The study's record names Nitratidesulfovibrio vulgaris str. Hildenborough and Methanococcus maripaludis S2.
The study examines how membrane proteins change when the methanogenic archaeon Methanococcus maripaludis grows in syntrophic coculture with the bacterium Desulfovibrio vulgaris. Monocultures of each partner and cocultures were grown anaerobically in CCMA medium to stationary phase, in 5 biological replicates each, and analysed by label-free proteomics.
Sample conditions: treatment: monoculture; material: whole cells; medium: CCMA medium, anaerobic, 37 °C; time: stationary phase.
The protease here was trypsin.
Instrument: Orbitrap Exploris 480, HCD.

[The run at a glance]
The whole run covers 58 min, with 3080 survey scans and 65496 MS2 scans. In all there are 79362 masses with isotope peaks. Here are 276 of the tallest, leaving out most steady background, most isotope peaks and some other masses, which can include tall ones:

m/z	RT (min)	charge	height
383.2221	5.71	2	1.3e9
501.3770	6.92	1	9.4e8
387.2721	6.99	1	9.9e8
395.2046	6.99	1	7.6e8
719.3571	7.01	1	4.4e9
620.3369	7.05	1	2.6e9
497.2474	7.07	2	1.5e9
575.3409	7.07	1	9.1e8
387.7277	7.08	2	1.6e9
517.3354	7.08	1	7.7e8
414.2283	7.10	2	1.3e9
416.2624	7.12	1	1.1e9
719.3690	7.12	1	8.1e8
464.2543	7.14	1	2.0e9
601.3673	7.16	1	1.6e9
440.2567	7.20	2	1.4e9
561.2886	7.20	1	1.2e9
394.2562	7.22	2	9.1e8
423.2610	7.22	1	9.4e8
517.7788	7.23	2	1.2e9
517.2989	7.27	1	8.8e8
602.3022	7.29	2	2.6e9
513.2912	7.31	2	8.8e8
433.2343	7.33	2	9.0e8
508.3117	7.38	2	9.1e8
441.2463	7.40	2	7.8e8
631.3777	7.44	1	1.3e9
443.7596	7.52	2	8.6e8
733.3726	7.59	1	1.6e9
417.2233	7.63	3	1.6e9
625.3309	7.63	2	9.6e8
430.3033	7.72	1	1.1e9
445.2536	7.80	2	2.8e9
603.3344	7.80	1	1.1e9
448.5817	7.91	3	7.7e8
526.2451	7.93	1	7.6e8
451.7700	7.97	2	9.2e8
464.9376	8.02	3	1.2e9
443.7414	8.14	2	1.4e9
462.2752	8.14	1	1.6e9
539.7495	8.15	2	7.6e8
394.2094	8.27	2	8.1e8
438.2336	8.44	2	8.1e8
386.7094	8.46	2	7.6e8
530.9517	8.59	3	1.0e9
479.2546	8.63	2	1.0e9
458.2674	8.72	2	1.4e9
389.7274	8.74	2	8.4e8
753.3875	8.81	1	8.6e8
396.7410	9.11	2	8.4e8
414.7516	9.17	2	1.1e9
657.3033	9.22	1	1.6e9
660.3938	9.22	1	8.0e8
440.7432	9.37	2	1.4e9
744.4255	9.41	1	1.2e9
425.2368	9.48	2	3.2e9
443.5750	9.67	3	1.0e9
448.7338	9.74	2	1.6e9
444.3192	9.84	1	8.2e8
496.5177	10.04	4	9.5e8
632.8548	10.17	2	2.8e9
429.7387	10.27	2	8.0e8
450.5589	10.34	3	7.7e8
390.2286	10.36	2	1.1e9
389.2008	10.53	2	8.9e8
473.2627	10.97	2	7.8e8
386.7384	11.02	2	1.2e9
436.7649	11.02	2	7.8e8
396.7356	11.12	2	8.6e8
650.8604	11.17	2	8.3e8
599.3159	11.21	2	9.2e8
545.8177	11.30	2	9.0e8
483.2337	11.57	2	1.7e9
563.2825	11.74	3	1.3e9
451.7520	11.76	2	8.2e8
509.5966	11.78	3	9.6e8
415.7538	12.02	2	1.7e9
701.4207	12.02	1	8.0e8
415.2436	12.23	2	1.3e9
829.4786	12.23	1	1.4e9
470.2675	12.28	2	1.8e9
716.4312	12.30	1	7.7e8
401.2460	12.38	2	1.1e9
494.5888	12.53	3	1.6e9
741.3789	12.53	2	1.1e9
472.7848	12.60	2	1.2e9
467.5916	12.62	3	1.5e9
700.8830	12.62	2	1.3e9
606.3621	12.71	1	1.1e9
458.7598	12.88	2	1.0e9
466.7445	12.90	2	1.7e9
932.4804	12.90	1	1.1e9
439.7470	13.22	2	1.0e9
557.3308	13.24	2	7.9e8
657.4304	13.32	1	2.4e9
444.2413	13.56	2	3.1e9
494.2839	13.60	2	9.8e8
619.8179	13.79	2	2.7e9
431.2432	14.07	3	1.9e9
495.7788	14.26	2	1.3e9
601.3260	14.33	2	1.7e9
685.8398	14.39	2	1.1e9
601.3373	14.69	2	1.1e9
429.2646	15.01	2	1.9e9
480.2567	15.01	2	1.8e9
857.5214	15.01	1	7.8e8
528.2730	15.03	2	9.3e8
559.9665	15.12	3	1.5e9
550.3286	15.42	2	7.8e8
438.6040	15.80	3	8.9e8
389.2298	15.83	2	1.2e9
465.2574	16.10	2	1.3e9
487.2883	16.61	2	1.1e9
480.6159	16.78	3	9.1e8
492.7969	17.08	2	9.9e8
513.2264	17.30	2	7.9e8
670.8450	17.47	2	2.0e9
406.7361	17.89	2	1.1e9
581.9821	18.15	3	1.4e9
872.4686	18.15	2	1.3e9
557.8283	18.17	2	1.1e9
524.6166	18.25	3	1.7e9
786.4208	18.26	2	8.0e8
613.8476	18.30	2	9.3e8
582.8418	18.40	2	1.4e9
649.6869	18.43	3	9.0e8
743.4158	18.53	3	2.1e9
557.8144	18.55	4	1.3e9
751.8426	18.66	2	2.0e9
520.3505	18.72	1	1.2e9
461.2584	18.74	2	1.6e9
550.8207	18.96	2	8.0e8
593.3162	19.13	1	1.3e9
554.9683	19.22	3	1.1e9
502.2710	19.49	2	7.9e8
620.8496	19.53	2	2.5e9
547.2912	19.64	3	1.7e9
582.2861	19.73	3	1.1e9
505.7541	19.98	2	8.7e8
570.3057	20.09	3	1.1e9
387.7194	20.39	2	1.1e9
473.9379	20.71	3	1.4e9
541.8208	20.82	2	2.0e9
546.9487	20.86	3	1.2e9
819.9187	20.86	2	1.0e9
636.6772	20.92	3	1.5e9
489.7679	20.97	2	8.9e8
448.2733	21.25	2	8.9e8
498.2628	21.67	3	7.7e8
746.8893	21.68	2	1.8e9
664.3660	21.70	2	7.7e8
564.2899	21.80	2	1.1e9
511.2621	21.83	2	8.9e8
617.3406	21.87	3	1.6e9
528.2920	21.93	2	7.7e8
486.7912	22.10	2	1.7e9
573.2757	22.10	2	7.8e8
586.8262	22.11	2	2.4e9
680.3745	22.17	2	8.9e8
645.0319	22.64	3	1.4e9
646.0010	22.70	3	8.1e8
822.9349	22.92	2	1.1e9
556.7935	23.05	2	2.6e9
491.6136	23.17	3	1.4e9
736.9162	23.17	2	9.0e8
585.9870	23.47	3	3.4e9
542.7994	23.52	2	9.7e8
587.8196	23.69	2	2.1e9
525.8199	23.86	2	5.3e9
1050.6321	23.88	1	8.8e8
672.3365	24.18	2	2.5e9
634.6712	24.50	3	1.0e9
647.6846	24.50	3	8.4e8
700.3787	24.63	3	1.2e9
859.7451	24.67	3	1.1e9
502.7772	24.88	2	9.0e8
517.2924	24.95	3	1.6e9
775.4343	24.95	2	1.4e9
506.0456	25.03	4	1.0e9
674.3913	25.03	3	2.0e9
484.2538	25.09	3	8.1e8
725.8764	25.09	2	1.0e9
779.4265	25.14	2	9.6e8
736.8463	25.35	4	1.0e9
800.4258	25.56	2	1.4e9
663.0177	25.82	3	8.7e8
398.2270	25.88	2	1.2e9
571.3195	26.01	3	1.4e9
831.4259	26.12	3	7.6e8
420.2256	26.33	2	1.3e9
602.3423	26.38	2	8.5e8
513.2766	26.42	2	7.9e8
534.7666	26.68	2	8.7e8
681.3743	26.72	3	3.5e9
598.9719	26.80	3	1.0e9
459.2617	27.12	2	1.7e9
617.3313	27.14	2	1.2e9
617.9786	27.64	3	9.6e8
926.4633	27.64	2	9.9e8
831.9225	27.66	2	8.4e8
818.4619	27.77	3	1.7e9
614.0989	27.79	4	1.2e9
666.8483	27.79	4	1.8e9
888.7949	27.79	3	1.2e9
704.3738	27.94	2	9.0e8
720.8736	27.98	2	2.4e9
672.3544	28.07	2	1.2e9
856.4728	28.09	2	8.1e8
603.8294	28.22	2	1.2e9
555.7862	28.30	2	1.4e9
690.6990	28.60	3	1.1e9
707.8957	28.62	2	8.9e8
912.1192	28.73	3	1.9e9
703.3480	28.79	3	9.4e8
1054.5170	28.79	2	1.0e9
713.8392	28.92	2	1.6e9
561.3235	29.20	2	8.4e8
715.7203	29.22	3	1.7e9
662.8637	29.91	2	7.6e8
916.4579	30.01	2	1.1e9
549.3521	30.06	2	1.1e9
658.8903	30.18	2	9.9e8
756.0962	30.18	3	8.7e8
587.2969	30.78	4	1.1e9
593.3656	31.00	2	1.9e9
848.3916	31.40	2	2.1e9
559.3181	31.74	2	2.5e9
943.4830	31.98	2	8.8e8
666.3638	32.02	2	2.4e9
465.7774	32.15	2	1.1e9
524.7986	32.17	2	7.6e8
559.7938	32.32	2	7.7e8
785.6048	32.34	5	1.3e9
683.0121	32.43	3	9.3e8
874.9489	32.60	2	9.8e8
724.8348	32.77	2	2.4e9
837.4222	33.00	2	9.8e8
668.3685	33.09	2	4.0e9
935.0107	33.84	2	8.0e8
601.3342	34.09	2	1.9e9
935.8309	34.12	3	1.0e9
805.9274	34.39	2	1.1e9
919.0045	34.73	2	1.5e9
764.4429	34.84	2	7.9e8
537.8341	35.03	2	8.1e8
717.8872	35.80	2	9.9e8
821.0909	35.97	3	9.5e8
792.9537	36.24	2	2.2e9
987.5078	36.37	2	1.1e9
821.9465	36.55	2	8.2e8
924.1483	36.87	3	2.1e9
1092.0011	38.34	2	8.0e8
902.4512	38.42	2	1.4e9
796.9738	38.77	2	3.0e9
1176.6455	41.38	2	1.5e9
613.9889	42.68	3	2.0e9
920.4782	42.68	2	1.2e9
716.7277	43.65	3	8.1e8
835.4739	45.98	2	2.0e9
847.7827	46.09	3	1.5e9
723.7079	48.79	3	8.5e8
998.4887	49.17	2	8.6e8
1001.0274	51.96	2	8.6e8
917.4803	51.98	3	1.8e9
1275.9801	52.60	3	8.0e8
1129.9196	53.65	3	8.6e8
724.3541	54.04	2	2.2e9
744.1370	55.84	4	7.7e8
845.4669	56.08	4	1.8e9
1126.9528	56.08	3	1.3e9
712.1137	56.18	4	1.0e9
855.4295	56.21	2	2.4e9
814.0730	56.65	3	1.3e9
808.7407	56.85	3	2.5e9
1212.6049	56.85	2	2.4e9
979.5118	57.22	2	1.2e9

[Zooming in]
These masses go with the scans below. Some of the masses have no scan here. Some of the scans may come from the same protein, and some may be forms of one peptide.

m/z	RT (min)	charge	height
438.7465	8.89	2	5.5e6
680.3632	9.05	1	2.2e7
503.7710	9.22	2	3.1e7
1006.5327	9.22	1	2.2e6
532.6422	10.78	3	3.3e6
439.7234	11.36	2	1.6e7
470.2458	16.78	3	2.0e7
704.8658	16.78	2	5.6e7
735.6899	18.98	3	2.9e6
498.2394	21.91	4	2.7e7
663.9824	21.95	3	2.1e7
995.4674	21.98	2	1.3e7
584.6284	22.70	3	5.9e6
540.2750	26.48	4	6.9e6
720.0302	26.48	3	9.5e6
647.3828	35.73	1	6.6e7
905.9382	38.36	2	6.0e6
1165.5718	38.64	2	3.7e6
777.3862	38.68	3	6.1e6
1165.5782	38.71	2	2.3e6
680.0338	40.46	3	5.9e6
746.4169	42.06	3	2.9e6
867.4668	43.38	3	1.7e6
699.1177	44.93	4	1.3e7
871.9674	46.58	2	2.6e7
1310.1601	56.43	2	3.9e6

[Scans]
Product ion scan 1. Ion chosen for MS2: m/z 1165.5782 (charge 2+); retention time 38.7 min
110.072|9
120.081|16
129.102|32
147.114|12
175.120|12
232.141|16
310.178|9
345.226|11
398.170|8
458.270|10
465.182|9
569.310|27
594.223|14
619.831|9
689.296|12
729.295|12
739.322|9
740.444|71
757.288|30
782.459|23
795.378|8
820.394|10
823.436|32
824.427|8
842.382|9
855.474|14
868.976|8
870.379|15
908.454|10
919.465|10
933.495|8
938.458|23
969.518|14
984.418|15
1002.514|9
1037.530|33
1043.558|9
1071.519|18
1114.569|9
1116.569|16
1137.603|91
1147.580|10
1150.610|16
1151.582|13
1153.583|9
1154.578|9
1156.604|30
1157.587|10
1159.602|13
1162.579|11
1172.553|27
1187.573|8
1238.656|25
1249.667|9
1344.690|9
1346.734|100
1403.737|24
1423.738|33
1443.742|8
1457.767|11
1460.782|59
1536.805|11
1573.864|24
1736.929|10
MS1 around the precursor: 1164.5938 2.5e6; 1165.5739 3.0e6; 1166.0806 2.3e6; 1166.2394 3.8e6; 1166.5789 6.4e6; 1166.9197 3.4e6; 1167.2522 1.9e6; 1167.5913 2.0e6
Plausible peptides: {"MGFEEYINPVIVDERDIYK": "99%"}
From: O-phosphoserine--tRNA(Cys) ligase (sepS, Q6LZE1)
Ion assignments: immonium F = 120.08, y1-H2O = 129.10, y1 = 147.11, y2 = 310.18, b4 = 465.18, b5 = 594.22, a6 = 729.30, b6 = 757.29, y6 = 823.44, a7 = 842.38, y14^2 = 868.98, b7 = 870.38, y15^2 = 933.50, y7 = 938.46, b8 = 984.42, y8 = 1037.53, y9 = 1150.61, y10 = 1249.67, y11 = 1346.73, y12-NH3 = 1443.74, y12 = 1460.78, y13 = 1573.86, y14 = 1736.93

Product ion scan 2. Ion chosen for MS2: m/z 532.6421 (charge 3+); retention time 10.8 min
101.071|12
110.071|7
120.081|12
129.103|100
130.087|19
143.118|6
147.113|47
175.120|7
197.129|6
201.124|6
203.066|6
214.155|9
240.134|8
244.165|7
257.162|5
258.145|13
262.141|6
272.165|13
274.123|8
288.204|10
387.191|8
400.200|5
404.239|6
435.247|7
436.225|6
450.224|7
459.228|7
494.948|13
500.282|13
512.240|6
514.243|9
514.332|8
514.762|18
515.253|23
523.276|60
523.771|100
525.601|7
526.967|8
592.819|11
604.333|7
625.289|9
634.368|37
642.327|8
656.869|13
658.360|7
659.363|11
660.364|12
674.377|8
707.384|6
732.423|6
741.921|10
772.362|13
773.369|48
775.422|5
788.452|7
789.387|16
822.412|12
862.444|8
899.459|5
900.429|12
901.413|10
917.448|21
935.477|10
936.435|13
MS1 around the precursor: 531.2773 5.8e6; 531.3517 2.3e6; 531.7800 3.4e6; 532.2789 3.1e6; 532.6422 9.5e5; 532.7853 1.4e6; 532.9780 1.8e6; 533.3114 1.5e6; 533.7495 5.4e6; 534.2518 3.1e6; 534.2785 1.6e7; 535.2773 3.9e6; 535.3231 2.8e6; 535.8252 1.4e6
Plausible peptides: {"LGIKVSEHKESLQK": "99%"}
From: O-phosphoserine--tRNA(Cys) ligase (sepS, Q6LZE1)
Ion assignments: immonium Q = 101.07, immonium H = 110.07, y1-H2O = 129.10, y1-NH3 = 130.09, a2 = 143.12, y1 = 147.11, y2-H2O = 257.16, y2-NH3 = 258.15, y7^2 = 435.25, y13^3 = 494.95, parent-NH3^3 = 526.97, y10^2 = 592.82, y5 = 604.33, y11^2 = 656.87, y6 = 732.42, y13^2 = 741.92

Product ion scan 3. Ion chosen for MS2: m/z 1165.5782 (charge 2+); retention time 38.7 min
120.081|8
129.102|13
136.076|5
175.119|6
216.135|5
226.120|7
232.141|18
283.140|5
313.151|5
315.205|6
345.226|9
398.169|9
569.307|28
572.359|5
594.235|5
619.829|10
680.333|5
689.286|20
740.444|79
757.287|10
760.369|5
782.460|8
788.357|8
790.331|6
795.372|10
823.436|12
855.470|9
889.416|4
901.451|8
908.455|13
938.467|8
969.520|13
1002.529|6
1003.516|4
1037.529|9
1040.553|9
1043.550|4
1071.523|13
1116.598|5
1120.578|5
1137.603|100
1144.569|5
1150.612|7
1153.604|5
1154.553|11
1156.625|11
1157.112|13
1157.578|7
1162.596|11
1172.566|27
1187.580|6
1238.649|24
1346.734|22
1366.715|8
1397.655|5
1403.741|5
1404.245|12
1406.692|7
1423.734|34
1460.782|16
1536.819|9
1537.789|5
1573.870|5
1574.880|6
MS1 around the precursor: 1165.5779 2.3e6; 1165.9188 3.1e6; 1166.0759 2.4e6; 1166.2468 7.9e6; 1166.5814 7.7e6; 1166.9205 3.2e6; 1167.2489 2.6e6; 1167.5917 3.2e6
The same precursor as scan 1 and at about the same time. Shared peaks include scan 1's b6, y6, y7, y8, y9, y11, y12 and y13.
Plausible peptides: {"MGFEEYINPVIVDERDIYK": "90%"}
From: O-phosphoserine--tRNA(Cys) ligase (sepS, Q6LZE1)
Ion assignments: immonium F = 120.08, y1-H2O = 129.10, immonium Y = 136.08, b6 = 757.29, y6 = 823.44, y7 = 938.47, y8 = 1037.53, y9 = 1150.61, y11 = 1346.73, y12 = 1460.78, y13 = 1573.87, y13 M+1 = 1574.88

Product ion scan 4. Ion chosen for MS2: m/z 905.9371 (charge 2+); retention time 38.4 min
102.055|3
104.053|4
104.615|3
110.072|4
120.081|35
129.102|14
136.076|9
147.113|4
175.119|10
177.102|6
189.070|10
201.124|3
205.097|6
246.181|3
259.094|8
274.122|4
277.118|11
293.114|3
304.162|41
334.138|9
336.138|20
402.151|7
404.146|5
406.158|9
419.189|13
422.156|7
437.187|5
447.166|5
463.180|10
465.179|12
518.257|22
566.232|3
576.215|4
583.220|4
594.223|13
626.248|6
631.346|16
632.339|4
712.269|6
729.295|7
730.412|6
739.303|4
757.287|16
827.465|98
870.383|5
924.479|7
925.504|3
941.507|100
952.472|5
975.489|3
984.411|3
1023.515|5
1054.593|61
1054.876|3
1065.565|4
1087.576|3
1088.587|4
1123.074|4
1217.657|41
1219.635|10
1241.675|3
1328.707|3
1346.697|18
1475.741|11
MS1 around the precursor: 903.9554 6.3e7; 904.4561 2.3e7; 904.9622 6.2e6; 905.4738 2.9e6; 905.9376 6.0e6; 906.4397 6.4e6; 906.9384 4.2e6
Relative to scan 1, this peptide measures about 519.28 Da lighter. Shared peaks include that scan's b4, b5, b6 and b8. Moved by the same mass: that scan's y6 to 304.16 (y2 here), y8 to 518.26 (y4 here), y11 to 827.47 (y7 here), y12 to 941.51 (y8 here), y13 to 1054.59 (y9 here).
Plausible peptides: {"MGFEEYINPVIVDER": "99%"}
From: O-phosphoserine--tRNA(Cys) ligase (sepS, Q6LZE1)
Ion assignments: immonium E = 102.06, immonium M = 104.05, immonium F = 120.08, immonium Y = 136.08, y1 = 175.12, internal-GF-CO = 177.10, b2 = 189.07, internal-GF = 205.10, internal-EE = 259.09, internal-FE = 277.12, internal-EY = 293.11, y2 = 304.16, internal-GFE = 334.14, b3 = 336.14, internal-EEY-H2O = 404.15, y3 = 419.19, internal-EEY = 422.16, a4 = 437.19, b4-H2O = 447.17, internal-GFEE = 463.18, b4 = 465.18, y4 = 518.26, a5 = 566.23, b5-H2O = 576.22, b5 = 594.22, y5 = 631.35, a6 = 729.30, y6 = 730.41, b6 = 757.29, y7 = 827.47, y8-NH3 = 924.48, y8 = 941.51, b8 = 984.41, y9 = 1054.59, y10 = 1217.66, y11 = 1346.70, y12 = 1475.74

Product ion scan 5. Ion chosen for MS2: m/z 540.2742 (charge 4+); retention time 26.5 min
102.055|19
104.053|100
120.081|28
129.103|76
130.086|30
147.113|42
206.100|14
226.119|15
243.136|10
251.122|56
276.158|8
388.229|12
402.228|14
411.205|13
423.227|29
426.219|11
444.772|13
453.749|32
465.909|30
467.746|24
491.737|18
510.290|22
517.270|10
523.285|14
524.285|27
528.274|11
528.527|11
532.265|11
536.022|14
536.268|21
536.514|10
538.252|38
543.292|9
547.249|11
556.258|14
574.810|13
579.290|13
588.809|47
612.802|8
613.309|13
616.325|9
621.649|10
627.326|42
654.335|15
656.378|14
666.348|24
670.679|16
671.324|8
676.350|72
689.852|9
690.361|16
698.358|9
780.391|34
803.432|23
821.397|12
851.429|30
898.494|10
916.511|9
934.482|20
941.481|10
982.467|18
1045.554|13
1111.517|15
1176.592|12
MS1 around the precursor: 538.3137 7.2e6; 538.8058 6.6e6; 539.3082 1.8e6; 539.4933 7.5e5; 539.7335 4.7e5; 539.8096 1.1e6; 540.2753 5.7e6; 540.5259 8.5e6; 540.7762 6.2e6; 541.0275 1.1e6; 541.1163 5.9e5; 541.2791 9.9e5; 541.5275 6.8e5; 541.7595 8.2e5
Plausible peptides: {"MFKREEIIEMANKDFEK": "99%"}
From: O-phosphoserine--tRNA(Cys) ligase (sepS, Q6LZE1)
Ion assignments: immonium E = 102.06, immonium M = 104.05, immonium F = 120.08, y1-H2O = 129.10, y1-NH3 = 130.09, y1 = 147.11, internal-EI = 243.14, a2 = 251.12, y2 = 276.16, b6^2 = 411.21, y3 = 423.23, y7^2 = 426.22, b7^2 = 467.75, y8^2 = 491.74, b8^2 = 524.29, parent-NH3^4 = 536.02, y4 = 538.25, internal-KREE = 543.29, y9-H2O^2 = 547.25, y9^2 = 556.26, b14^3 = 579.29, b9^2 = 588.81, y10^2 = 612.80, y15^3 = 627.33, b10^2 = 654.34, y5 = 666.35, b16^3 = 671.32, y16^3 = 676.35, b11^2 = 689.85, y6 = 780.39, b6 = 821.40, y7 = 851.43, b7 = 934.48, y8 = 982.47, y9 = 1111.52

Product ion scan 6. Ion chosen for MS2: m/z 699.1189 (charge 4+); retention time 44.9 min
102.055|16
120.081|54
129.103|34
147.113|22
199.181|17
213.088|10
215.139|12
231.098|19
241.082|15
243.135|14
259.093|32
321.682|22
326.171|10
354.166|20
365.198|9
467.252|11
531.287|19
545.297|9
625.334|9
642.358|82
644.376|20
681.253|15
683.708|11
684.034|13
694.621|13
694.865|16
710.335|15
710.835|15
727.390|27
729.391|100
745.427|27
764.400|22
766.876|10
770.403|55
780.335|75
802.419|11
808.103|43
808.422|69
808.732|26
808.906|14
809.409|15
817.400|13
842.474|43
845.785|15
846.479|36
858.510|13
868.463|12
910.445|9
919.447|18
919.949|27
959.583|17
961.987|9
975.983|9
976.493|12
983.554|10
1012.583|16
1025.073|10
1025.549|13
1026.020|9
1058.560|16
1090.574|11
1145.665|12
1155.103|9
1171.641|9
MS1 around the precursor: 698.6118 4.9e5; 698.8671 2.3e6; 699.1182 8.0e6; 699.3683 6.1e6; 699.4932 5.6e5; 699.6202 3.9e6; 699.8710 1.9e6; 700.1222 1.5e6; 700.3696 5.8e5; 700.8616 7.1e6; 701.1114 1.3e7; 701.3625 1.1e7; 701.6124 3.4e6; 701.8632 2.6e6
Plausible peptides: {"EEIIEMANKDFEKAWIETKDLIK": "90%"}
From: O-phosphoserine--tRNA(Cys) ligase (sepS, Q6LZE1)
Ion assignments: a1 = 102.06, immonium F = 120.08, y1-H2O = 129.10, y1 = 147.11, a2 = 231.10, b2-H2O = 241.08, b2 = 259.09, b3-H2O = 354.17, b4-H2O = 467.25, y17^3 = 683.71, parent-H2O^4 = 694.62, parent-NH3^4 = 694.87, y18^3 = 727.39, y19^3 = 770.40, y20^3 = 808.10, y21^3 = 845.79, y7 = 846.48, y14^2 = 868.46, y8 = 959.58, y17^2 = 1025.07, y18^2 = 1090.57, y9 = 1145.67, y19^2 = 1155.10
Likely interfering peptide: M[Oxidation]DRFDVPKEIGDITFGLLSPEQIR [z=4] - y5 = 642.36, y6 = 729.39, b6 = 780.34, y7 = 842.47, y9 = 1012.58

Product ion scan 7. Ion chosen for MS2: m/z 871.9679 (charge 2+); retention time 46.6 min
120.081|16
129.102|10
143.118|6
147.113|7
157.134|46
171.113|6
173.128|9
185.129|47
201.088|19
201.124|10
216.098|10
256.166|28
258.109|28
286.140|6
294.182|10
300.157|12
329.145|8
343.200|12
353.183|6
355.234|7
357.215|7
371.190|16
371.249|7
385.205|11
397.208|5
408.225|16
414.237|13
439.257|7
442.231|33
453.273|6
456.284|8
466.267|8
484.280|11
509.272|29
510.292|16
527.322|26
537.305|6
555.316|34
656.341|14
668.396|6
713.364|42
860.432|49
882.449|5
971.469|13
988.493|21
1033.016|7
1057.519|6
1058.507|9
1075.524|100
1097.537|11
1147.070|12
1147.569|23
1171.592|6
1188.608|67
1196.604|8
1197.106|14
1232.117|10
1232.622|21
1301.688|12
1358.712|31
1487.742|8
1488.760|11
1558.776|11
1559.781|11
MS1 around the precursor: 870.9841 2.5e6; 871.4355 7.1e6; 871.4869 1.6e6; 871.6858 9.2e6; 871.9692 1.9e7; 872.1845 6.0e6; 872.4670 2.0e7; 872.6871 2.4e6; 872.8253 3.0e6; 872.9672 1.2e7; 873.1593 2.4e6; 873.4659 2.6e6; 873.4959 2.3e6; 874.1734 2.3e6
Plausible peptides: {"AIAEGLLSQFGFTNFK": "99%"}
From: O-phosphoserine--tRNA(Cys) ligase (sepS, Q6LZE1)
Ion assignments: immonium F = 120.08, y1-H2O = 129.10, internal-GL-CO = 143.12, y1 = 147.11, a2 = 157.13, internal-GL = 171.11, internal-LS-CO = 173.13, b2 = 185.13, internal-AE = 201.09, internal-LS = 201.12, internal-SQ = 216.10, b3 = 256.17, internal-AEG = 258.11, y2 = 294.18, internal-EGL = 300.16, a4 = 357.22, b4 = 385.21, y3 = 408.23, a5 = 414.24, b5 = 442.23, y4 = 509.27, a6 = 527.32, b6-H2O = 537.31, b6 = 555.32, y5 = 656.34, b7 = 668.40, y6 = 713.36, y7 = 860.43, y8-NH3 = 971.47, y8 = 988.49, y9-H2O = 1057.52, y9 = 1075.52, y10-NH3 = 1171.59, y10 = 1188.61, y11 = 1301.69, y12 = 1358.71, y13 = 1487.74

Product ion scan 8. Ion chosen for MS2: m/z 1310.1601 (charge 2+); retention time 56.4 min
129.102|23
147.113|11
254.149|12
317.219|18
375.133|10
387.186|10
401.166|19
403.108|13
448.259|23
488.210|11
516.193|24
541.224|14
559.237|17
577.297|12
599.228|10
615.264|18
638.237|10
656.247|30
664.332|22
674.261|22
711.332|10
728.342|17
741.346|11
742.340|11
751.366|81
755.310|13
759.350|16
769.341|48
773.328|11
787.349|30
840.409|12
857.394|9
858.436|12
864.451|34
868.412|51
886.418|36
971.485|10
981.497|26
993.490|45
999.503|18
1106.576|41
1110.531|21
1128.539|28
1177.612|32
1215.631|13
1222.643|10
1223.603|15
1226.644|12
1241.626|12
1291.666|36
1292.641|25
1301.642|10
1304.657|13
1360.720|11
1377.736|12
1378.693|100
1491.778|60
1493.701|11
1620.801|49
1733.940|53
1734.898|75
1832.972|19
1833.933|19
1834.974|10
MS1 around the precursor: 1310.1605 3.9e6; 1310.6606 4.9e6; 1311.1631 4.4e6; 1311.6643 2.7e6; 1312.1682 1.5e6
Plausible peptides: {"GTLDGDDLVLEISNALEISSEMGLK": "99%"}
From: O-phosphoserine--tRNA(Cys) ligase (sepS, Q6LZE1)
Ion assignments: y1-H2O = 129.10, y1 = 147.11, b3-H2O = 254.15, y3 = 317.22, b4 = 387.19, internal-LDGD = 401.17, internal-DGDD = 403.11, y4 = 448.26, b6-H2O = 541.22, b6 = 559.24, y5 = 577.30, b7-H2O = 656.25, y6 = 664.33, b7 = 674.26, y7 = 751.37, a8 = 759.35, b8-H2O = 769.34, b8 = 787.35, y16-H2O^2 = 858.44, y8 = 864.45, b9-H2O = 868.41, b9 = 886.42, b10-H2O = 981.50, y9 = 993.49, b10 = 999.50, y10 = 1106.58, b11-H2O = 1110.53, b11 = 1128.54, y11 = 1177.61, b12-H2O = 1223.60, b12 = 1241.63, y12 = 1291.67, parent-NH3^2 = 1301.64, y13 = 1378.69, y14 = 1491.78, y15 = 1620.80, y17 = 1832.97

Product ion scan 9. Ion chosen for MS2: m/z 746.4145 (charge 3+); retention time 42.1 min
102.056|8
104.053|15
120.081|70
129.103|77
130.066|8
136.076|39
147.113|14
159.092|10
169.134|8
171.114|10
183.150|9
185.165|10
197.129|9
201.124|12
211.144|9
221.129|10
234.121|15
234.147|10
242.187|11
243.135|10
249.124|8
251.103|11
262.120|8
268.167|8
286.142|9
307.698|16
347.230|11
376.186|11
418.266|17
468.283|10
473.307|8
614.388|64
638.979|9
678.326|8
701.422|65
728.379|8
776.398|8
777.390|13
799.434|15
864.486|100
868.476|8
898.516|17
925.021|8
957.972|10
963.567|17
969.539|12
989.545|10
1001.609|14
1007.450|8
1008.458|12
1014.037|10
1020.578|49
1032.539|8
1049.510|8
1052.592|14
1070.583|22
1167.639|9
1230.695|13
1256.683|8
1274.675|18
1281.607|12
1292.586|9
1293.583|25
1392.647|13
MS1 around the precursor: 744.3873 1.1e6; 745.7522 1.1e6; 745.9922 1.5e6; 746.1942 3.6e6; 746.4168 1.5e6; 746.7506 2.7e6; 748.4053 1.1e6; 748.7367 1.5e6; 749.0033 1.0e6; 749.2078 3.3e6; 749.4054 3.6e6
Plausible peptides: {"LKEWLEVATFGVYSPVALSK": "99%"}
From: O-phosphoserine--tRNA(Cys) ligase (sepS, Q6LZE1)
Ion assignments: immonium E = 102.06, immonium F = 120.08, y1-H2O = 129.10, immonium Y = 136.08, y1 = 147.11, immonium W = 159.09, internal-PV-CO = 169.13, internal-VA = 171.11, internal-PV = 197.13, y4-NH3^2 = 201.12, internal-TF-CO = 221.13, y2 = 234.15, b2 = 242.19, internal-LE = 243.14, internal-TF = 249.12, internal-YS = 251.10, internal-PVA = 268.17, y6^2 = 307.70, y3 = 347.23, y4 = 418.27, internal-PVALS = 468.28, y6 = 614.39, y7 = 701.42, b6 = 799.43, y8 = 864.49, b7 = 898.52, y9 = 963.57, b8 = 969.54, y10 = 1020.58, b9-H2O = 1052.59, b9 = 1070.58, y11 = 1167.64, b11-H2O = 1256.68, b11 = 1274.68

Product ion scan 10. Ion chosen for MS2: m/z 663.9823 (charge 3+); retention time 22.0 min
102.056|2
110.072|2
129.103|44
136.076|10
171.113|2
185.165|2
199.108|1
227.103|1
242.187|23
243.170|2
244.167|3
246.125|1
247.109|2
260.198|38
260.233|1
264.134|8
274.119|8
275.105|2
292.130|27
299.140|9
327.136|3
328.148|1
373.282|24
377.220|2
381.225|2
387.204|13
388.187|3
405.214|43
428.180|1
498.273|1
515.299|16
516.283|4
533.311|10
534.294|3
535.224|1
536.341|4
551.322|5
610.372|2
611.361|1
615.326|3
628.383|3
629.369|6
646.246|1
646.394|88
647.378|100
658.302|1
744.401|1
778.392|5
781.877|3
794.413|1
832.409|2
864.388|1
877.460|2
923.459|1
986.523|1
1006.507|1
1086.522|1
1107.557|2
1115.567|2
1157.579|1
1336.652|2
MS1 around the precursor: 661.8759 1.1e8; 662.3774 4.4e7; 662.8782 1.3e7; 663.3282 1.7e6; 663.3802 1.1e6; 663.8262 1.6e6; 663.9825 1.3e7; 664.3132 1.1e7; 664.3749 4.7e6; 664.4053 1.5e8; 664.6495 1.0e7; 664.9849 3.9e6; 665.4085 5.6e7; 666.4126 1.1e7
Plausible peptides: {"YYTPETQTEVYAYHPK": "90%"}
From: O-phosphoserine--tRNA(Cys) ligase (sepS, Q6LZE1)
Ion assignments: immonium E = 102.06, immonium H = 110.07, y1-H2O = 129.10, immonium Y = 136.08, y2 = 244.17, y4-NH3^2 = 264.13, a2 = 299.14, b2 = 327.14, y3 = 381.23, b3 = 428.18, y5 = 615.33, parent-NH3^3 = 658.30, y6 = 778.39, y13^2 = 781.88, y14^2 = 832.41, y7 = 877.46, y8 = 1006.51, y9 = 1107.56, y11 = 1336.65
Likely interfering peptide: AVAYETNASFVR [z=2] - b2 = 171.11, b4 = 405.21, y7 = 794.41, y8 = 923.46, y9 = 1086.52

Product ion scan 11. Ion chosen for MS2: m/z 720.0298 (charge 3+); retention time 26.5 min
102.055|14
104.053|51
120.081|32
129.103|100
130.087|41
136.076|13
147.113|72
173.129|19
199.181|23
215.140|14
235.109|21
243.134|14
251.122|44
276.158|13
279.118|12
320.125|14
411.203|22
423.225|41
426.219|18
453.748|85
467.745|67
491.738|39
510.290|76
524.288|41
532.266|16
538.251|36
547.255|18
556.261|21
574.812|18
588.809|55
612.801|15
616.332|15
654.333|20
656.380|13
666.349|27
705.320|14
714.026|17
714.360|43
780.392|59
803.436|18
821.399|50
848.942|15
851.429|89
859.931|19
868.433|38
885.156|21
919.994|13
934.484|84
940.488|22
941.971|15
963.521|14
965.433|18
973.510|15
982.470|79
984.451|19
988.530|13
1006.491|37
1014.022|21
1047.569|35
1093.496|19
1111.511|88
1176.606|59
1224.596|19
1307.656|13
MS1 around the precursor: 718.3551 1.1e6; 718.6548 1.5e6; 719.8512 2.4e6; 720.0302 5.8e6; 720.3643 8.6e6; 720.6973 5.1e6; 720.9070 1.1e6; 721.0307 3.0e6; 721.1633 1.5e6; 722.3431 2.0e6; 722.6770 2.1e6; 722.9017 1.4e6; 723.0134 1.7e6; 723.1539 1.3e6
The same neutral mass as scan 5, in a different charge state and at about the same time. The peaks in common include scan 5's y6, y7, y7^2, y8, y8^2, y9, y9^2 and y10^2.
Plausible peptides: {"MFKREEIIEMANKDFEK": "99%"}
From: O-phosphoserine--tRNA(Cys) ligase (sepS, Q6LZE1)
Ion assignments: immonium E = 102.06, immonium M = 104.05, immonium F = 120.08, y1-H2O = 129.10, y1-NH3 = 130.09, y1 = 147.11, internal-EI-CO = 215.14, internal-EI = 243.13, a2 = 251.12, y2 = 276.16, b2 = 279.12, b6^2 = 411.20, y3 = 423.23, y7^2 = 426.22, b7^2 = 467.75, y8^2 = 491.74, b8^2 = 524.29, y4 = 538.25, y9-H2O^2 = 547.26, y9^2 = 556.26, b9^2 = 588.81, y10^2 = 612.80, b10^2 = 654.33, y5 = 666.35, parent-H2O^3 = 714.03, parent-NH3^3 = 714.36, y6 = 780.39, b6 = 821.40, y7 = 851.43, b14^2 = 868.43, b7 = 934.48, y15^2 = 940.49, b15^2 = 941.97, y8 = 982.47, b16^2 = 1006.49, y16^2 = 1014.02, b8 = 1047.57, y9-H2O = 1093.50, y9 = 1111.51, b9 = 1176.61, y10 = 1224.60, b10 = 1307.66

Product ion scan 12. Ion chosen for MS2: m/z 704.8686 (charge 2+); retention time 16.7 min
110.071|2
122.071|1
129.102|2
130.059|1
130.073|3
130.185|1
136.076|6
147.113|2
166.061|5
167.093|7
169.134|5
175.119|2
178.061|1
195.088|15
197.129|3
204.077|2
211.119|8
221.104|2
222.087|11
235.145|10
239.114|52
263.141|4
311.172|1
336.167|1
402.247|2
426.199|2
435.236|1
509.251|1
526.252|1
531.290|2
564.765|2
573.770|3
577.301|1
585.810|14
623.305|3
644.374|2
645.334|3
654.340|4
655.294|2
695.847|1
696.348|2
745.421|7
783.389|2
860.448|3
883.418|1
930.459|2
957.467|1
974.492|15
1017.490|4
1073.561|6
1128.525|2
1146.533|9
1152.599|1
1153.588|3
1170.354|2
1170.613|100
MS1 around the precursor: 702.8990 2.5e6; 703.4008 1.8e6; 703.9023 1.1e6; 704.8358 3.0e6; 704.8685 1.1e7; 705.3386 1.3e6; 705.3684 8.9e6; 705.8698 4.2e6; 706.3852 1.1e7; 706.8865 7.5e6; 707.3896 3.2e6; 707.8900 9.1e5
Plausible peptides: {"THPVNDTIENLR": "99%"}
From: O-phosphoserine--tRNA(Cys) ligase (sepS, Q6LZE1)
Ion assignments: immonium H = 110.07, internal-PV-CO = 169.13, y1 = 175.12, internal-PV = 197.13, a2 = 211.12, b2-H2O = 221.10, b2 = 239.11, internal-PVN = 311.17, b3 = 336.17, y3 = 402.25, internal-PVND = 426.20, b4 = 435.24, y4 = 531.29, y10-NH3^2 = 577.30, y10^2 = 585.81, y5 = 644.37, y11-H2O^2 = 645.33, y11^2 = 654.34, parent-NH3^2 = 696.35, y6 = 745.42, y7 = 860.45, y8-NH3 = 957.47, y8 = 974.49, y9 = 1073.56, y10-H2O = 1152.60, y10-NH3 = 1153.59, y10 = 1170.61
Likely interfering peptide: YVESFKEYSEK [z=2] - y1 = 147.11, b2 = 263.14, y4 = 526.25, y5 = 655.29, y6 = 783.39, b7 = 883.42, y7 = 930.46, y8 = 1017.49, y9 = 1146.53

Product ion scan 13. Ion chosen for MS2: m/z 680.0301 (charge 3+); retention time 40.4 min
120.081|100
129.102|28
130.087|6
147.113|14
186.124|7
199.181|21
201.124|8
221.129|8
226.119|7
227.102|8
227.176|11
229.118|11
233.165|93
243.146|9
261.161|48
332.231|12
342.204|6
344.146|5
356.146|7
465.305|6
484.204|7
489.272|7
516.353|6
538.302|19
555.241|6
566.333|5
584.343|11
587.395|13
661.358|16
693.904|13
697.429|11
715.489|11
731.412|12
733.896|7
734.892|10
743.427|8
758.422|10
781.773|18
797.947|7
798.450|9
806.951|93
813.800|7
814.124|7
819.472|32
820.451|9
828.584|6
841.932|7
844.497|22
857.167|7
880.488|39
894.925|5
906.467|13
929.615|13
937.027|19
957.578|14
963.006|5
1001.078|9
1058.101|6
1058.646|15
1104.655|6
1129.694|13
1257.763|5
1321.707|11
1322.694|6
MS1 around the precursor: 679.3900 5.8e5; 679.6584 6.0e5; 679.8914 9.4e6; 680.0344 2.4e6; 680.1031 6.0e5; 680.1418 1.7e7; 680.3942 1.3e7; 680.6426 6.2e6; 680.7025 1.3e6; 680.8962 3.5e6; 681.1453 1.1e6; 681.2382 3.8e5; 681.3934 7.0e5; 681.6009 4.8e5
Plausible peptides: {"ILEDVFPEFKDLTAVSSK": "90%"}
From: O-phosphoserine--tRNA(Cys) ligase (sepS, Q6LZE1)
Ion assignments: immonium F = 120.08, y1-H2O = 129.10, y1-NH3 = 130.09, y1 = 147.11, a2 = 199.18, b2 = 227.18, internal-EDV = 344.15, y12^2 = 661.36, y13^2 = 734.89, y8 = 820.45, y15^2 = 841.93, y16^2 = 906.47, y17^2 = 963.01, y12 = 1321.71
Likely interfering peptide: FLIDINKLFPEEQAETLKAAIGKK [z=4] - b2 = 261.16, y3 = 332.23, b4 = 489.27, y5 = 516.35, y6 = 587.40, y7 = 715.49, b7 = 844.50, y9 = 929.62, b8 = 957.58, b9 = 1104.66, y11 = 1129.69, y12 = 1257.76

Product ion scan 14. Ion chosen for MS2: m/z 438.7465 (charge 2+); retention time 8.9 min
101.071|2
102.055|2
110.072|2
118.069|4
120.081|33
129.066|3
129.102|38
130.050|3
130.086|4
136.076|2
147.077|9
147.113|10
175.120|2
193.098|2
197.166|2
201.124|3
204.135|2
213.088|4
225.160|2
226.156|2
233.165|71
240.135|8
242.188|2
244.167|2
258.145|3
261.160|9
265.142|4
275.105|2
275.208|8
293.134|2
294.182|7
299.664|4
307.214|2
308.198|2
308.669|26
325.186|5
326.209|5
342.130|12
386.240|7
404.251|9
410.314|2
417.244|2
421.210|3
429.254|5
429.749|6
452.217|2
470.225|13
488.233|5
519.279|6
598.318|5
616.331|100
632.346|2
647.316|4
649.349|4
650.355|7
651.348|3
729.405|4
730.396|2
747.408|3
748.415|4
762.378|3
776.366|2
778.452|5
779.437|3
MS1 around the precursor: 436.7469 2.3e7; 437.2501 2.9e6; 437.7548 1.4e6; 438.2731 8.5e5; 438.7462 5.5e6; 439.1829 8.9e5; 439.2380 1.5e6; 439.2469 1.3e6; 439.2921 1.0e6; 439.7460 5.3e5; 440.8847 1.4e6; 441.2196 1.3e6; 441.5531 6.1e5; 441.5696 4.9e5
Plausible peptides: {"FIPDEKK": "98%"}
From: O-phosphoserine--tRNA(Cys) ligase (sepS, Q6LZE1)
Ion assignments: immonium E = 102.06, immonium F = 120.08, y1-H2O = 129.10, y1-NH3 = 130.09, y1 = 147.11, internal-PD = 213.09, a2 = 233.17, internal-EK-H2O = 240.14, internal-EK = 258.15, b2 = 261.16, y2 = 275.21, y5-H2O^2 = 299.66, y5^2 = 308.67, internal-PDE = 342.13, y3-H2O = 386.24, y3 = 404.25, internal-PDEK = 470.23, y4 = 519.28, y5-H2O = 598.32, y5 = 616.33

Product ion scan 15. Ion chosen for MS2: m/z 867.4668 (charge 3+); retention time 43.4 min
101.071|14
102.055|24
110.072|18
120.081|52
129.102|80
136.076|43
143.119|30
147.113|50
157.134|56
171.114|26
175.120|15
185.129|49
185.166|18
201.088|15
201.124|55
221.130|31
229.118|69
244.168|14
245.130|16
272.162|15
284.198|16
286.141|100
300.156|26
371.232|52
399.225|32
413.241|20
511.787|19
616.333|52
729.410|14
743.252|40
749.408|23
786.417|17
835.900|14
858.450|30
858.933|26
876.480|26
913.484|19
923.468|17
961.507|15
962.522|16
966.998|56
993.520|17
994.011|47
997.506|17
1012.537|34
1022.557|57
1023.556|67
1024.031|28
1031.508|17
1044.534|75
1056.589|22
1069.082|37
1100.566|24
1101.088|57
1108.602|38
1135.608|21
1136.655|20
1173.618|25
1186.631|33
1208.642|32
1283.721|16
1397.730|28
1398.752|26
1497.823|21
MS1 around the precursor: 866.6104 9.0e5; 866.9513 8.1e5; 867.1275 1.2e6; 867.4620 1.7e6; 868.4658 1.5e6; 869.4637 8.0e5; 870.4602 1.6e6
Plausible peptides: {"AIAEGLLSQFGFTNFKFIPDEKK": "90%"}
From: O-phosphoserine--tRNA(Cys) ligase (sepS, Q6LZE1)
Ion assignments: immonium Q = 101.07, immonium E = 102.06, immonium F = 120.08, y1-H2O = 129.10, y1 = 147.11, a2 = 157.13, b2 = 185.13, internal-GLL = 284.20, y5-NH3^2 = 300.16, internal-GLLS = 371.23, internal-EGLL = 413.24, y5 = 616.33, y6 = 729.41, y7 = 876.48, y15^2 = 923.47, y16^2 = 967.00, b10-H2O = 1012.54, y17^2 = 1023.56, y19^2 = 1108.60, y21^2 = 1208.64

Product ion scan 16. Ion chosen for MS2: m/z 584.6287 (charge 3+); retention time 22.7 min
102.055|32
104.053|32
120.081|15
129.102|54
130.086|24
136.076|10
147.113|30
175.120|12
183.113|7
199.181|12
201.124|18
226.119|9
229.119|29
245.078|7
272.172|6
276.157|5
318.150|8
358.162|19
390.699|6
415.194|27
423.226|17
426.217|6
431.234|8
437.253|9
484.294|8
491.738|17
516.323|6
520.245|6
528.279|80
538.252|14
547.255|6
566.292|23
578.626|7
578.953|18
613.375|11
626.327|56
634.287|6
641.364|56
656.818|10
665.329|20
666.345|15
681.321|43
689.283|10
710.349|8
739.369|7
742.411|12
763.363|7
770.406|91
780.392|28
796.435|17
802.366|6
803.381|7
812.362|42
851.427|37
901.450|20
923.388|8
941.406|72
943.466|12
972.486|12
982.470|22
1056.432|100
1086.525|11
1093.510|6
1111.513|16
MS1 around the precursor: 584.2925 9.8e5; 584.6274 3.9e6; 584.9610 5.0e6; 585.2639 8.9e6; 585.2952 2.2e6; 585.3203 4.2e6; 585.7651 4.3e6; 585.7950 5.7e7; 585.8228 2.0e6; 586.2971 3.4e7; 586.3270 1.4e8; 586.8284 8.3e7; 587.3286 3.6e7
Against scan 11, the neutral mass is about 406.20 Da lighter. The peaks in common include that scan's y4, y5, y6, y7, y7^2, y8, y8^2 and y9. Shifted by that mass: that scan's b6 to 415.19 (b3 here), b7 to 528.28 (b4 here), b8 to 641.36 (b5 here), b9 to 770.41 (b6 here), b10 to 901.45 (b7 here).
Plausible peptides: {"REEIIEMANKDFEK": "99%"}
From: O-phosphoserine--tRNA(Cys) ligase (sepS, Q6LZE1)
Ion assignments: immonium E = 102.06, immonium M = 104.05, immonium F = 120.08, y1-H2O = 129.10, y1-NH3 = 130.09, y1 = 147.11, y2 = 276.16, y6^2 = 390.70, b3 = 415.19, y3 = 423.23, y7^2 = 426.22, y8^2 = 491.74, y4-H2O = 520.25, b4 = 528.28, y4 = 538.25, y9-H2O^2 = 547.26, parent-H2O^3 = 578.63, parent-NH3^3 = 578.95, b5 = 641.36, b11-NH3^2 = 656.82, b11^2 = 665.33, y5 = 666.35, a6 = 742.41, y6-NH3 = 763.36, b6 = 770.41, y6 = 780.39, b13^2 = 803.38, y7 = 851.43, b7 = 901.45, b8 = 972.49, y8 = 982.47, b9 = 1086.53, y9-H2O = 1093.51, y9 = 1111.51
Likely interfering peptide: IDEMDEYVR [z=2] - y1 = 175.12, b2 = 229.12, b3 = 358.16, y3 = 437.25, y4 = 566.29, y5 = 681.32, y6 = 812.36, y7 = 941.41, y8 = 1056.43

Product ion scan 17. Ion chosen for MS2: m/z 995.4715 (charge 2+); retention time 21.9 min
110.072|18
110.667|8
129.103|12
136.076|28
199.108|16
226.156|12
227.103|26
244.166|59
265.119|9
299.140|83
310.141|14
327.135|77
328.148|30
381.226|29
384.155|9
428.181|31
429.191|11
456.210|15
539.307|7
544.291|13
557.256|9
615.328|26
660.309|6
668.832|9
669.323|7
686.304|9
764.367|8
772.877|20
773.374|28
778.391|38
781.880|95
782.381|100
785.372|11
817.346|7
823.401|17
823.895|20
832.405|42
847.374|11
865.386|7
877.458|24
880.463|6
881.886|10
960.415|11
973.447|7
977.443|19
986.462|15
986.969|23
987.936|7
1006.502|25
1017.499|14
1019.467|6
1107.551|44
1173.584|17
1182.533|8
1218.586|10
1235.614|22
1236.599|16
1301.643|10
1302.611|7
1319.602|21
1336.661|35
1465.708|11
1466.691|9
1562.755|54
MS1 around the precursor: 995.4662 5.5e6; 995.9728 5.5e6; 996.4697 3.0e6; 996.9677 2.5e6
The same neutral mass as scan 10, at another charge and at about the same time. Shared peaks include that scan's y5, y6, y7, y8, y9, y11, y13^2 and y14^2.
Plausible peptides: {"YYTPETQTEVYAYHPK": "99%"}
From: O-phosphoserine--tRNA(Cys) ligase (sepS, Q6LZE1)
Ion assignments: immonium H = 110.07, y1-H2O = 129.10, immonium Y = 136.08, internal-TP = 199.11, y2-H2O = 226.16, internal-PE = 227.10, y2 = 244.17, internal-YT = 265.12, a2 = 299.14, b2 = 327.14, y3 = 381.23, b3 = 428.18, internal-PETQ = 456.21, y4 = 544.29, internal-PETQT = 557.26, y5 = 615.33, y11^2 = 668.83, internal-PETQTE = 686.30, y13-H2O^2 = 772.88, y13-NH3^2 = 773.37, y6 = 778.39, y13^2 = 781.88, y13^2 M+1 = 782.38, y14-H2O^2 = 823.40, y14-NH3^2 = 823.90, y14^2 = 832.41, y7 = 877.46, parent-H2O^2 = 986.46, parent-H2O^2 M+1 = 986.97, y8 = 1006.50, y9 = 1107.55, y10-NH3 = 1218.59, y10 = 1235.61, y11 = 1336.66, y12 = 1465.71, y13 = 1562.76

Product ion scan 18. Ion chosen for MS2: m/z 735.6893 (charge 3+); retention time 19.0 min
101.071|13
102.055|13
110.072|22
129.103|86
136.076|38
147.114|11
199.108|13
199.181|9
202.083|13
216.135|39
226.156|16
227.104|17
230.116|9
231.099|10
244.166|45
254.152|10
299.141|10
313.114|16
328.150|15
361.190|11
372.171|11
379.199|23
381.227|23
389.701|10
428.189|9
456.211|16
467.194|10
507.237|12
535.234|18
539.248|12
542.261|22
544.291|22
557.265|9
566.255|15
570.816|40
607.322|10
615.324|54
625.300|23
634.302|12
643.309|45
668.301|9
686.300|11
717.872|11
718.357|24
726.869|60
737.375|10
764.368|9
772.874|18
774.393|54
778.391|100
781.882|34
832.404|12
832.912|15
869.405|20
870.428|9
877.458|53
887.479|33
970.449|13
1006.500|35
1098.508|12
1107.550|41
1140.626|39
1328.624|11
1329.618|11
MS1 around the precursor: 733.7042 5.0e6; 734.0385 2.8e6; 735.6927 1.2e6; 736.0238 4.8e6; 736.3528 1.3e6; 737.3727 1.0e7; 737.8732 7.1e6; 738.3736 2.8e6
Compared with scan 17, the neutral mass is about 215.12 Da heavier. The peaks in common include scan 17's y4, y5, y6, y7, y8, y9, y13^2 and y14^2. Moved by the same mass: scan 17's b2 to 542.26 (b4 here), b3 to 643.31 (b5 here).
Plausible peptides: {"SKYYTPETQTEVYAYHPK": "99%"}
From: O-phosphoserine--tRNA(Cys) ligase (sepS, Q6LZE1)
Ion assignments: immonium Q = 101.07, immonium E = 102.06, immonium H = 110.07, y1-H2O = 129.10, immonium Y = 136.08, y1 = 147.11, b2-NH3 = 199.11, b2 = 216.14, y2-H2O = 226.16, internal-PE = 227.10, internal-TQ = 230.12, internal-ET = 231.10, y2 = 244.17, internal-TPE = 328.15, b3-H2O = 361.19, internal-AYH = 372.17, b3 = 379.20, y3 = 381.23, y6^2 = 389.70, internal-PETQ = 456.21, internal-YAYH = 535.23, b4 = 542.26, y4 = 544.29, y5 = 615.32, b5-H2O = 625.30, b5 = 643.31, internal-PETQTE = 686.30, y13-H2O^2 = 772.87, y6 = 778.39, y13^2 = 781.88, y14^2 = 832.40, y14^2 M+1 = 832.91, b7 = 869.41, y7 = 877.46, b8 = 970.45, y8 = 1006.50, b9 = 1098.51, y9 = 1107.55

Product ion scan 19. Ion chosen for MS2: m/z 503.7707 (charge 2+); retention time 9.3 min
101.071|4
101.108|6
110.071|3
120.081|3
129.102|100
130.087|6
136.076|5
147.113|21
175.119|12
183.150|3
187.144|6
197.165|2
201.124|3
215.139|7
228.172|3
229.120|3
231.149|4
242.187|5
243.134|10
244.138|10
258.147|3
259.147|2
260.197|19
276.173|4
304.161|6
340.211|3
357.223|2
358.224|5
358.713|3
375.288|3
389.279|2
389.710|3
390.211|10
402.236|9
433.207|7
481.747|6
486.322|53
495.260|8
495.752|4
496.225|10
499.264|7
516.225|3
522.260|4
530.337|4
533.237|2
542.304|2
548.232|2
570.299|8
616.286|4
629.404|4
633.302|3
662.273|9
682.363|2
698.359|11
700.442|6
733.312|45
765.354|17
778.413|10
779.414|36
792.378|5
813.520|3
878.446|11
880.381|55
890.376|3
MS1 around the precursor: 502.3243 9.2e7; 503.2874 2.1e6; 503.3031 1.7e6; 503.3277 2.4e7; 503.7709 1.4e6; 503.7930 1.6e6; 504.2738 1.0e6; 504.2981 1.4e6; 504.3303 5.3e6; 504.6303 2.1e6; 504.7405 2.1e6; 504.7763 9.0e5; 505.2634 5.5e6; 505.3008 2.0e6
Plausible peptides: not identified

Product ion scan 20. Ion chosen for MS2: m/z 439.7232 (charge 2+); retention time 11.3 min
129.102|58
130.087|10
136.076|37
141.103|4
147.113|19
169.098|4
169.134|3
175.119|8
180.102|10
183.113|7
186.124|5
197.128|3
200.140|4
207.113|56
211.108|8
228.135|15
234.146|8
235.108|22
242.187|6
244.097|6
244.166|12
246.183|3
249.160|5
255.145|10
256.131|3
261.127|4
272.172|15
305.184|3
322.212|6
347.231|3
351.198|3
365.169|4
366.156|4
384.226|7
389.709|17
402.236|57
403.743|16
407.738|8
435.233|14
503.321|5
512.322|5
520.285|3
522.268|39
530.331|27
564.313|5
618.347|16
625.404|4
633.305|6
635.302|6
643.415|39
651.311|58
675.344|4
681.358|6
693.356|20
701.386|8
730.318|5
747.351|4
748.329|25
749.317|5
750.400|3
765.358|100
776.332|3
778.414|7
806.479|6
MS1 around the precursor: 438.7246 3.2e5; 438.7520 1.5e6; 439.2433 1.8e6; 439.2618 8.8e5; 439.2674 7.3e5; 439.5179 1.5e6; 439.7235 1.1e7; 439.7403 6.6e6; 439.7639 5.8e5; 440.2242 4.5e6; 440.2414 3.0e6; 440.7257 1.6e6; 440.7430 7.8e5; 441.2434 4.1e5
Plausible peptides: {"INESYPR": "99%"}
From: O-phosphoserine--tRNA(Cys) ligase (sepS, Q6LZE1)
Ion assignments: immonium Y = 136.08, y1 = 175.12, a2 = 200.14, b2-NH3 = 211.11, b2 = 228.14, y2-NH3 = 255.15, y2 = 272.17, y3 = 435.23, y4 = 522.27, y5-H2O = 633.31, y5 = 651.31, y6-NH3 = 748.33, y6 = 765.36

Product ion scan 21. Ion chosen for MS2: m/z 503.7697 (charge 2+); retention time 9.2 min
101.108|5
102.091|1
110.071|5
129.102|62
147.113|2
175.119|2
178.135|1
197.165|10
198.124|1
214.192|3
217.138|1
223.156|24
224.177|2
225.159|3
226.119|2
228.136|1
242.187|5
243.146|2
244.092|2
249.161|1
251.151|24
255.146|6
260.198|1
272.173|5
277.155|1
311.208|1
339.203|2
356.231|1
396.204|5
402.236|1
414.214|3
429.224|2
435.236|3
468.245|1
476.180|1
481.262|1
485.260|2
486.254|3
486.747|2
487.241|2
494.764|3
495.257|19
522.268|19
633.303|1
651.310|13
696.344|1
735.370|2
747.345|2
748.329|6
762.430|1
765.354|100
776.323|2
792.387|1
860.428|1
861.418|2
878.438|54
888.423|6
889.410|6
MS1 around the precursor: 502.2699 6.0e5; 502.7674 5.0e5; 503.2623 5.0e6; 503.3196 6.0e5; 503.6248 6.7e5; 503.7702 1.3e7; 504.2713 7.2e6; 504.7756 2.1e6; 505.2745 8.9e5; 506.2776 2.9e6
Against scan 20, this peptide measures about 128.09 Da heavier. Recurring here: that scan's y1, y2, y3, y4, y5 and y6. Moved by the same mass: scan 20's b2 to 356.23 (b3 here).
Plausible peptides: {"KINESYPR": "99%"}
From: O-phosphoserine--tRNA(Cys) ligase (sepS, Q6LZE1)
Ion assignments: a1 = 101.11, y1 = 175.12, a2 = 214.19, b2-H2O = 224.18, b2-NH3 = 225.16, internal-IN = 228.14, b2 = 242.19, internal-NE = 244.09, y2-NH3 = 255.15, y2 = 272.17, b3-NH3 = 339.20, b3 = 356.23, y3 = 435.24, b4-NH3 = 468.25, parent-H2O^2 = 494.76, parent-NH3^2 = 495.26, y4 = 522.27, y5-H2O = 633.30, y5 = 651.31, b6 = 735.37, y6-H2O = 747.35, y6-NH3 = 748.33, y6 = 765.35, y7-H2O = 860.43, y7-NH3 = 861.42, y7 = 878.44

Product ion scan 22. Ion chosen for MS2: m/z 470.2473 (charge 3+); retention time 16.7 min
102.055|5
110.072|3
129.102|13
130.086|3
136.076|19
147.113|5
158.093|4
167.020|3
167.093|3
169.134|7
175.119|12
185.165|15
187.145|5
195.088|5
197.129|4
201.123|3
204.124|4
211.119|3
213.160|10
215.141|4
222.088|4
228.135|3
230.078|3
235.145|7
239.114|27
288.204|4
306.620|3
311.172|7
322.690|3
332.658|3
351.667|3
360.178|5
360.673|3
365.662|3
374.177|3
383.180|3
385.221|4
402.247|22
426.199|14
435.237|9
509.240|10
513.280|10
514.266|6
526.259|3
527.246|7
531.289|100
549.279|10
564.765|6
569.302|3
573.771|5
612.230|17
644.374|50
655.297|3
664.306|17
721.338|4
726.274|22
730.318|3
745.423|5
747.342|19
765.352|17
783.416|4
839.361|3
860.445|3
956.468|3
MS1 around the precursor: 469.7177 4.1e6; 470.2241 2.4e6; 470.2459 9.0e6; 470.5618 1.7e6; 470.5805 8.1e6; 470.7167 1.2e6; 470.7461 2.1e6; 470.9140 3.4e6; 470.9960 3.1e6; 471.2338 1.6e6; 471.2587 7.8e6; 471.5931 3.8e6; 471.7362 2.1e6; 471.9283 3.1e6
Same neutral mass as scan 12, at another charge and at about the same time. The peaks in common include scan 12's b2, b4, y1, y3, y4, y5, y6 and y7.
Plausible peptides: {"THPVNDTIENLR": "99%"}
From: O-phosphoserine--tRNA(Cys) ligase (sepS, Q6LZE1)
Ion assignments: immonium E = 102.06, immonium H = 110.07, y1-NH3 = 158.09, internal-PV-CO = 169.13, y1 = 175.12, internal-TI-CO = 187.15, internal-PV = 197.13, a2 = 211.12, internal-TI = 215.14, internal-NL = 228.14, internal-ND = 230.08, b2 = 239.11, y2 = 288.20, internal-PVN = 311.17, y5^2 = 322.69, b6^2 = 332.66, b7-H2O^2 = 374.18, b7^2 = 383.18, y3-NH3 = 385.22, y3 = 402.25, internal-PVND = 426.20, b4 = 435.24, y4-H2O = 513.28, y4-NH3 = 514.27, internal-PVNDT = 527.25, y4 = 531.29, b5 = 549.28, y5 = 644.37, b6 = 664.31, y6 = 745.42, b7-H2O = 747.34, b7 = 765.35, y7 = 860.45

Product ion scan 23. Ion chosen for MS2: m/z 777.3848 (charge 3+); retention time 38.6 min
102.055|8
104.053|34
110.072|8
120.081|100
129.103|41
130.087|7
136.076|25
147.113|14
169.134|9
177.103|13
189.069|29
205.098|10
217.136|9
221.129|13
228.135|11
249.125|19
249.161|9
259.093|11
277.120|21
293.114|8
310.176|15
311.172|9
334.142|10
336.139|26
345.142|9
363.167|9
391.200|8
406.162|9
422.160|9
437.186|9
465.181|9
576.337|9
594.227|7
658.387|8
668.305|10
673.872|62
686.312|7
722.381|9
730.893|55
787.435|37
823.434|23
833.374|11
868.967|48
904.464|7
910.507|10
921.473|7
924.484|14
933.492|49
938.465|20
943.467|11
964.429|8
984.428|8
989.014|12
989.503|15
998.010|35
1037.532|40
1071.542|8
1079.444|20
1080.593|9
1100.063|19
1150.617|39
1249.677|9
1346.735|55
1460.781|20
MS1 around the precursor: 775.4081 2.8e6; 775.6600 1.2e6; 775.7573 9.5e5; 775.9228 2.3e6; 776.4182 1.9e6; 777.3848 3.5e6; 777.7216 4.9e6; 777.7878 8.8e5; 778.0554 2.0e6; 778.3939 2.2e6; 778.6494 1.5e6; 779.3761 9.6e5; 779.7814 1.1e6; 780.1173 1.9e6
Same neutral mass as scan 1, at another charge and at about the same time. The peaks in common include that scan's y7, y8, y9, y10, y11, y12, y14^2 and y15^2.
Plausible peptides: {"MGFEEYINPVIVDERDIYK": "99%"}
From: O-phosphoserine--tRNA(Cys) ligase (sepS, Q6LZE1)
Ion assignments: immonium E = 102.06, immonium M = 104.05, immonium F = 120.08, y1-H2O = 129.10, y1-NH3 = 130.09, immonium Y = 136.08, y1 = 147.11, internal-GF-CO = 177.10, b2 = 189.07, internal-GF = 205.10, internal-IN = 228.14, internal-FE-CO = 249.13, internal-EE = 259.09, internal-FE = 277.12, internal-EY = 293.11, y2 = 310.18, internal-NPV = 311.17, internal-GFE = 334.14, b3 = 336.14, internal-YIN = 391.20, internal-FEE = 406.16, internal-EEY = 422.16, a4 = 437.19, b4 = 465.18, b5 = 594.23, y11^2 = 673.87, y12-NH3^2 = 722.38, y12^2 = 730.89, y13^2 = 787.44, y6 = 823.43, y14^2 = 868.97, y15-H2O^2 = 924.48, y15^2 = 933.49, y7 = 938.47, y16-H2O^2 = 989.01, y16-NH3^2 = 989.50, y16^2 = 998.01, y8 = 1037.53, y17^2 = 1071.54, y18^2 = 1100.06, y9 = 1150.62, y10 = 1249.68, y11 = 1346.74, y12 = 1460.78

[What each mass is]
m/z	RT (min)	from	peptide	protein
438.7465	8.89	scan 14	FIPDEKK	sepS
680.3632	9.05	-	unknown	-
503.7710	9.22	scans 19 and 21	KINESYPR	sepS
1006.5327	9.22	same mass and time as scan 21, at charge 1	KINESYPR	sepS
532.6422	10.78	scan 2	LGIKVSEHKESLQK	sepS
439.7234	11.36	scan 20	INESYPR	sepS
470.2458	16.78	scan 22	THPVNDTIENLR	sepS
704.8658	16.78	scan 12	THPVNDTIENLR	sepS
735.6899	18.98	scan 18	SKYYTPETQTEVYAYHPK	sepS
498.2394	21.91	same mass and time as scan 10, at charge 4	YYTPETQTEVYAYHPK	sepS
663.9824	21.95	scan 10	YYTPETQTEVYAYHPK	sepS
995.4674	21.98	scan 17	YYTPETQTEVYAYHPK	sepS
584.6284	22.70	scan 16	REEIIEMANKDFEK	sepS
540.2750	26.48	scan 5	MFKREEIIEMANKDFEK	sepS
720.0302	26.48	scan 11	MFKREEIIEMANKDFEK	sepS
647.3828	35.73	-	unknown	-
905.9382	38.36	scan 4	MGFEEYINPVIVDER	sepS
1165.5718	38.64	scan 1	MGFEEYINPVIVDERDIYK	sepS
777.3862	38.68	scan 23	MGFEEYINPVIVDERDIYK	sepS
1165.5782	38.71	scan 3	MGFEEYINPVIVDERDIYK	sepS
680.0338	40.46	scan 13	ILEDVFPEFKDLTAVSSK	sepS
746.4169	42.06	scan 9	LKEWLEVATFGVYSPVALSK	sepS
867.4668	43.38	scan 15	AIAEGLLSQFGFTNFKFIPDEKK	sepS
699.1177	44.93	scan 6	EEIIEMANKDFEKAWIETKDLIK	sepS
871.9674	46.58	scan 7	AIAEGLLSQFGFTNFK	sepS
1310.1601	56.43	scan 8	GTLDGDDLVLEISNALEISSEMGLK	sepS

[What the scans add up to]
- Scans 1, 2, 3, 4, 5, 6, 7, 8, 9, 10, 11, 12, 13, 14, 15, 16, 17, 18, 20, 21, 22 and 23: 17 peptides of O-phosphoserine--tRNA(Cys) ligase (sepS, Q6LZE1). These scans cover residues 1-27, 30-37, 45-56, 62-80, 117-130, 138-180 and 248-308 of its 537 residues.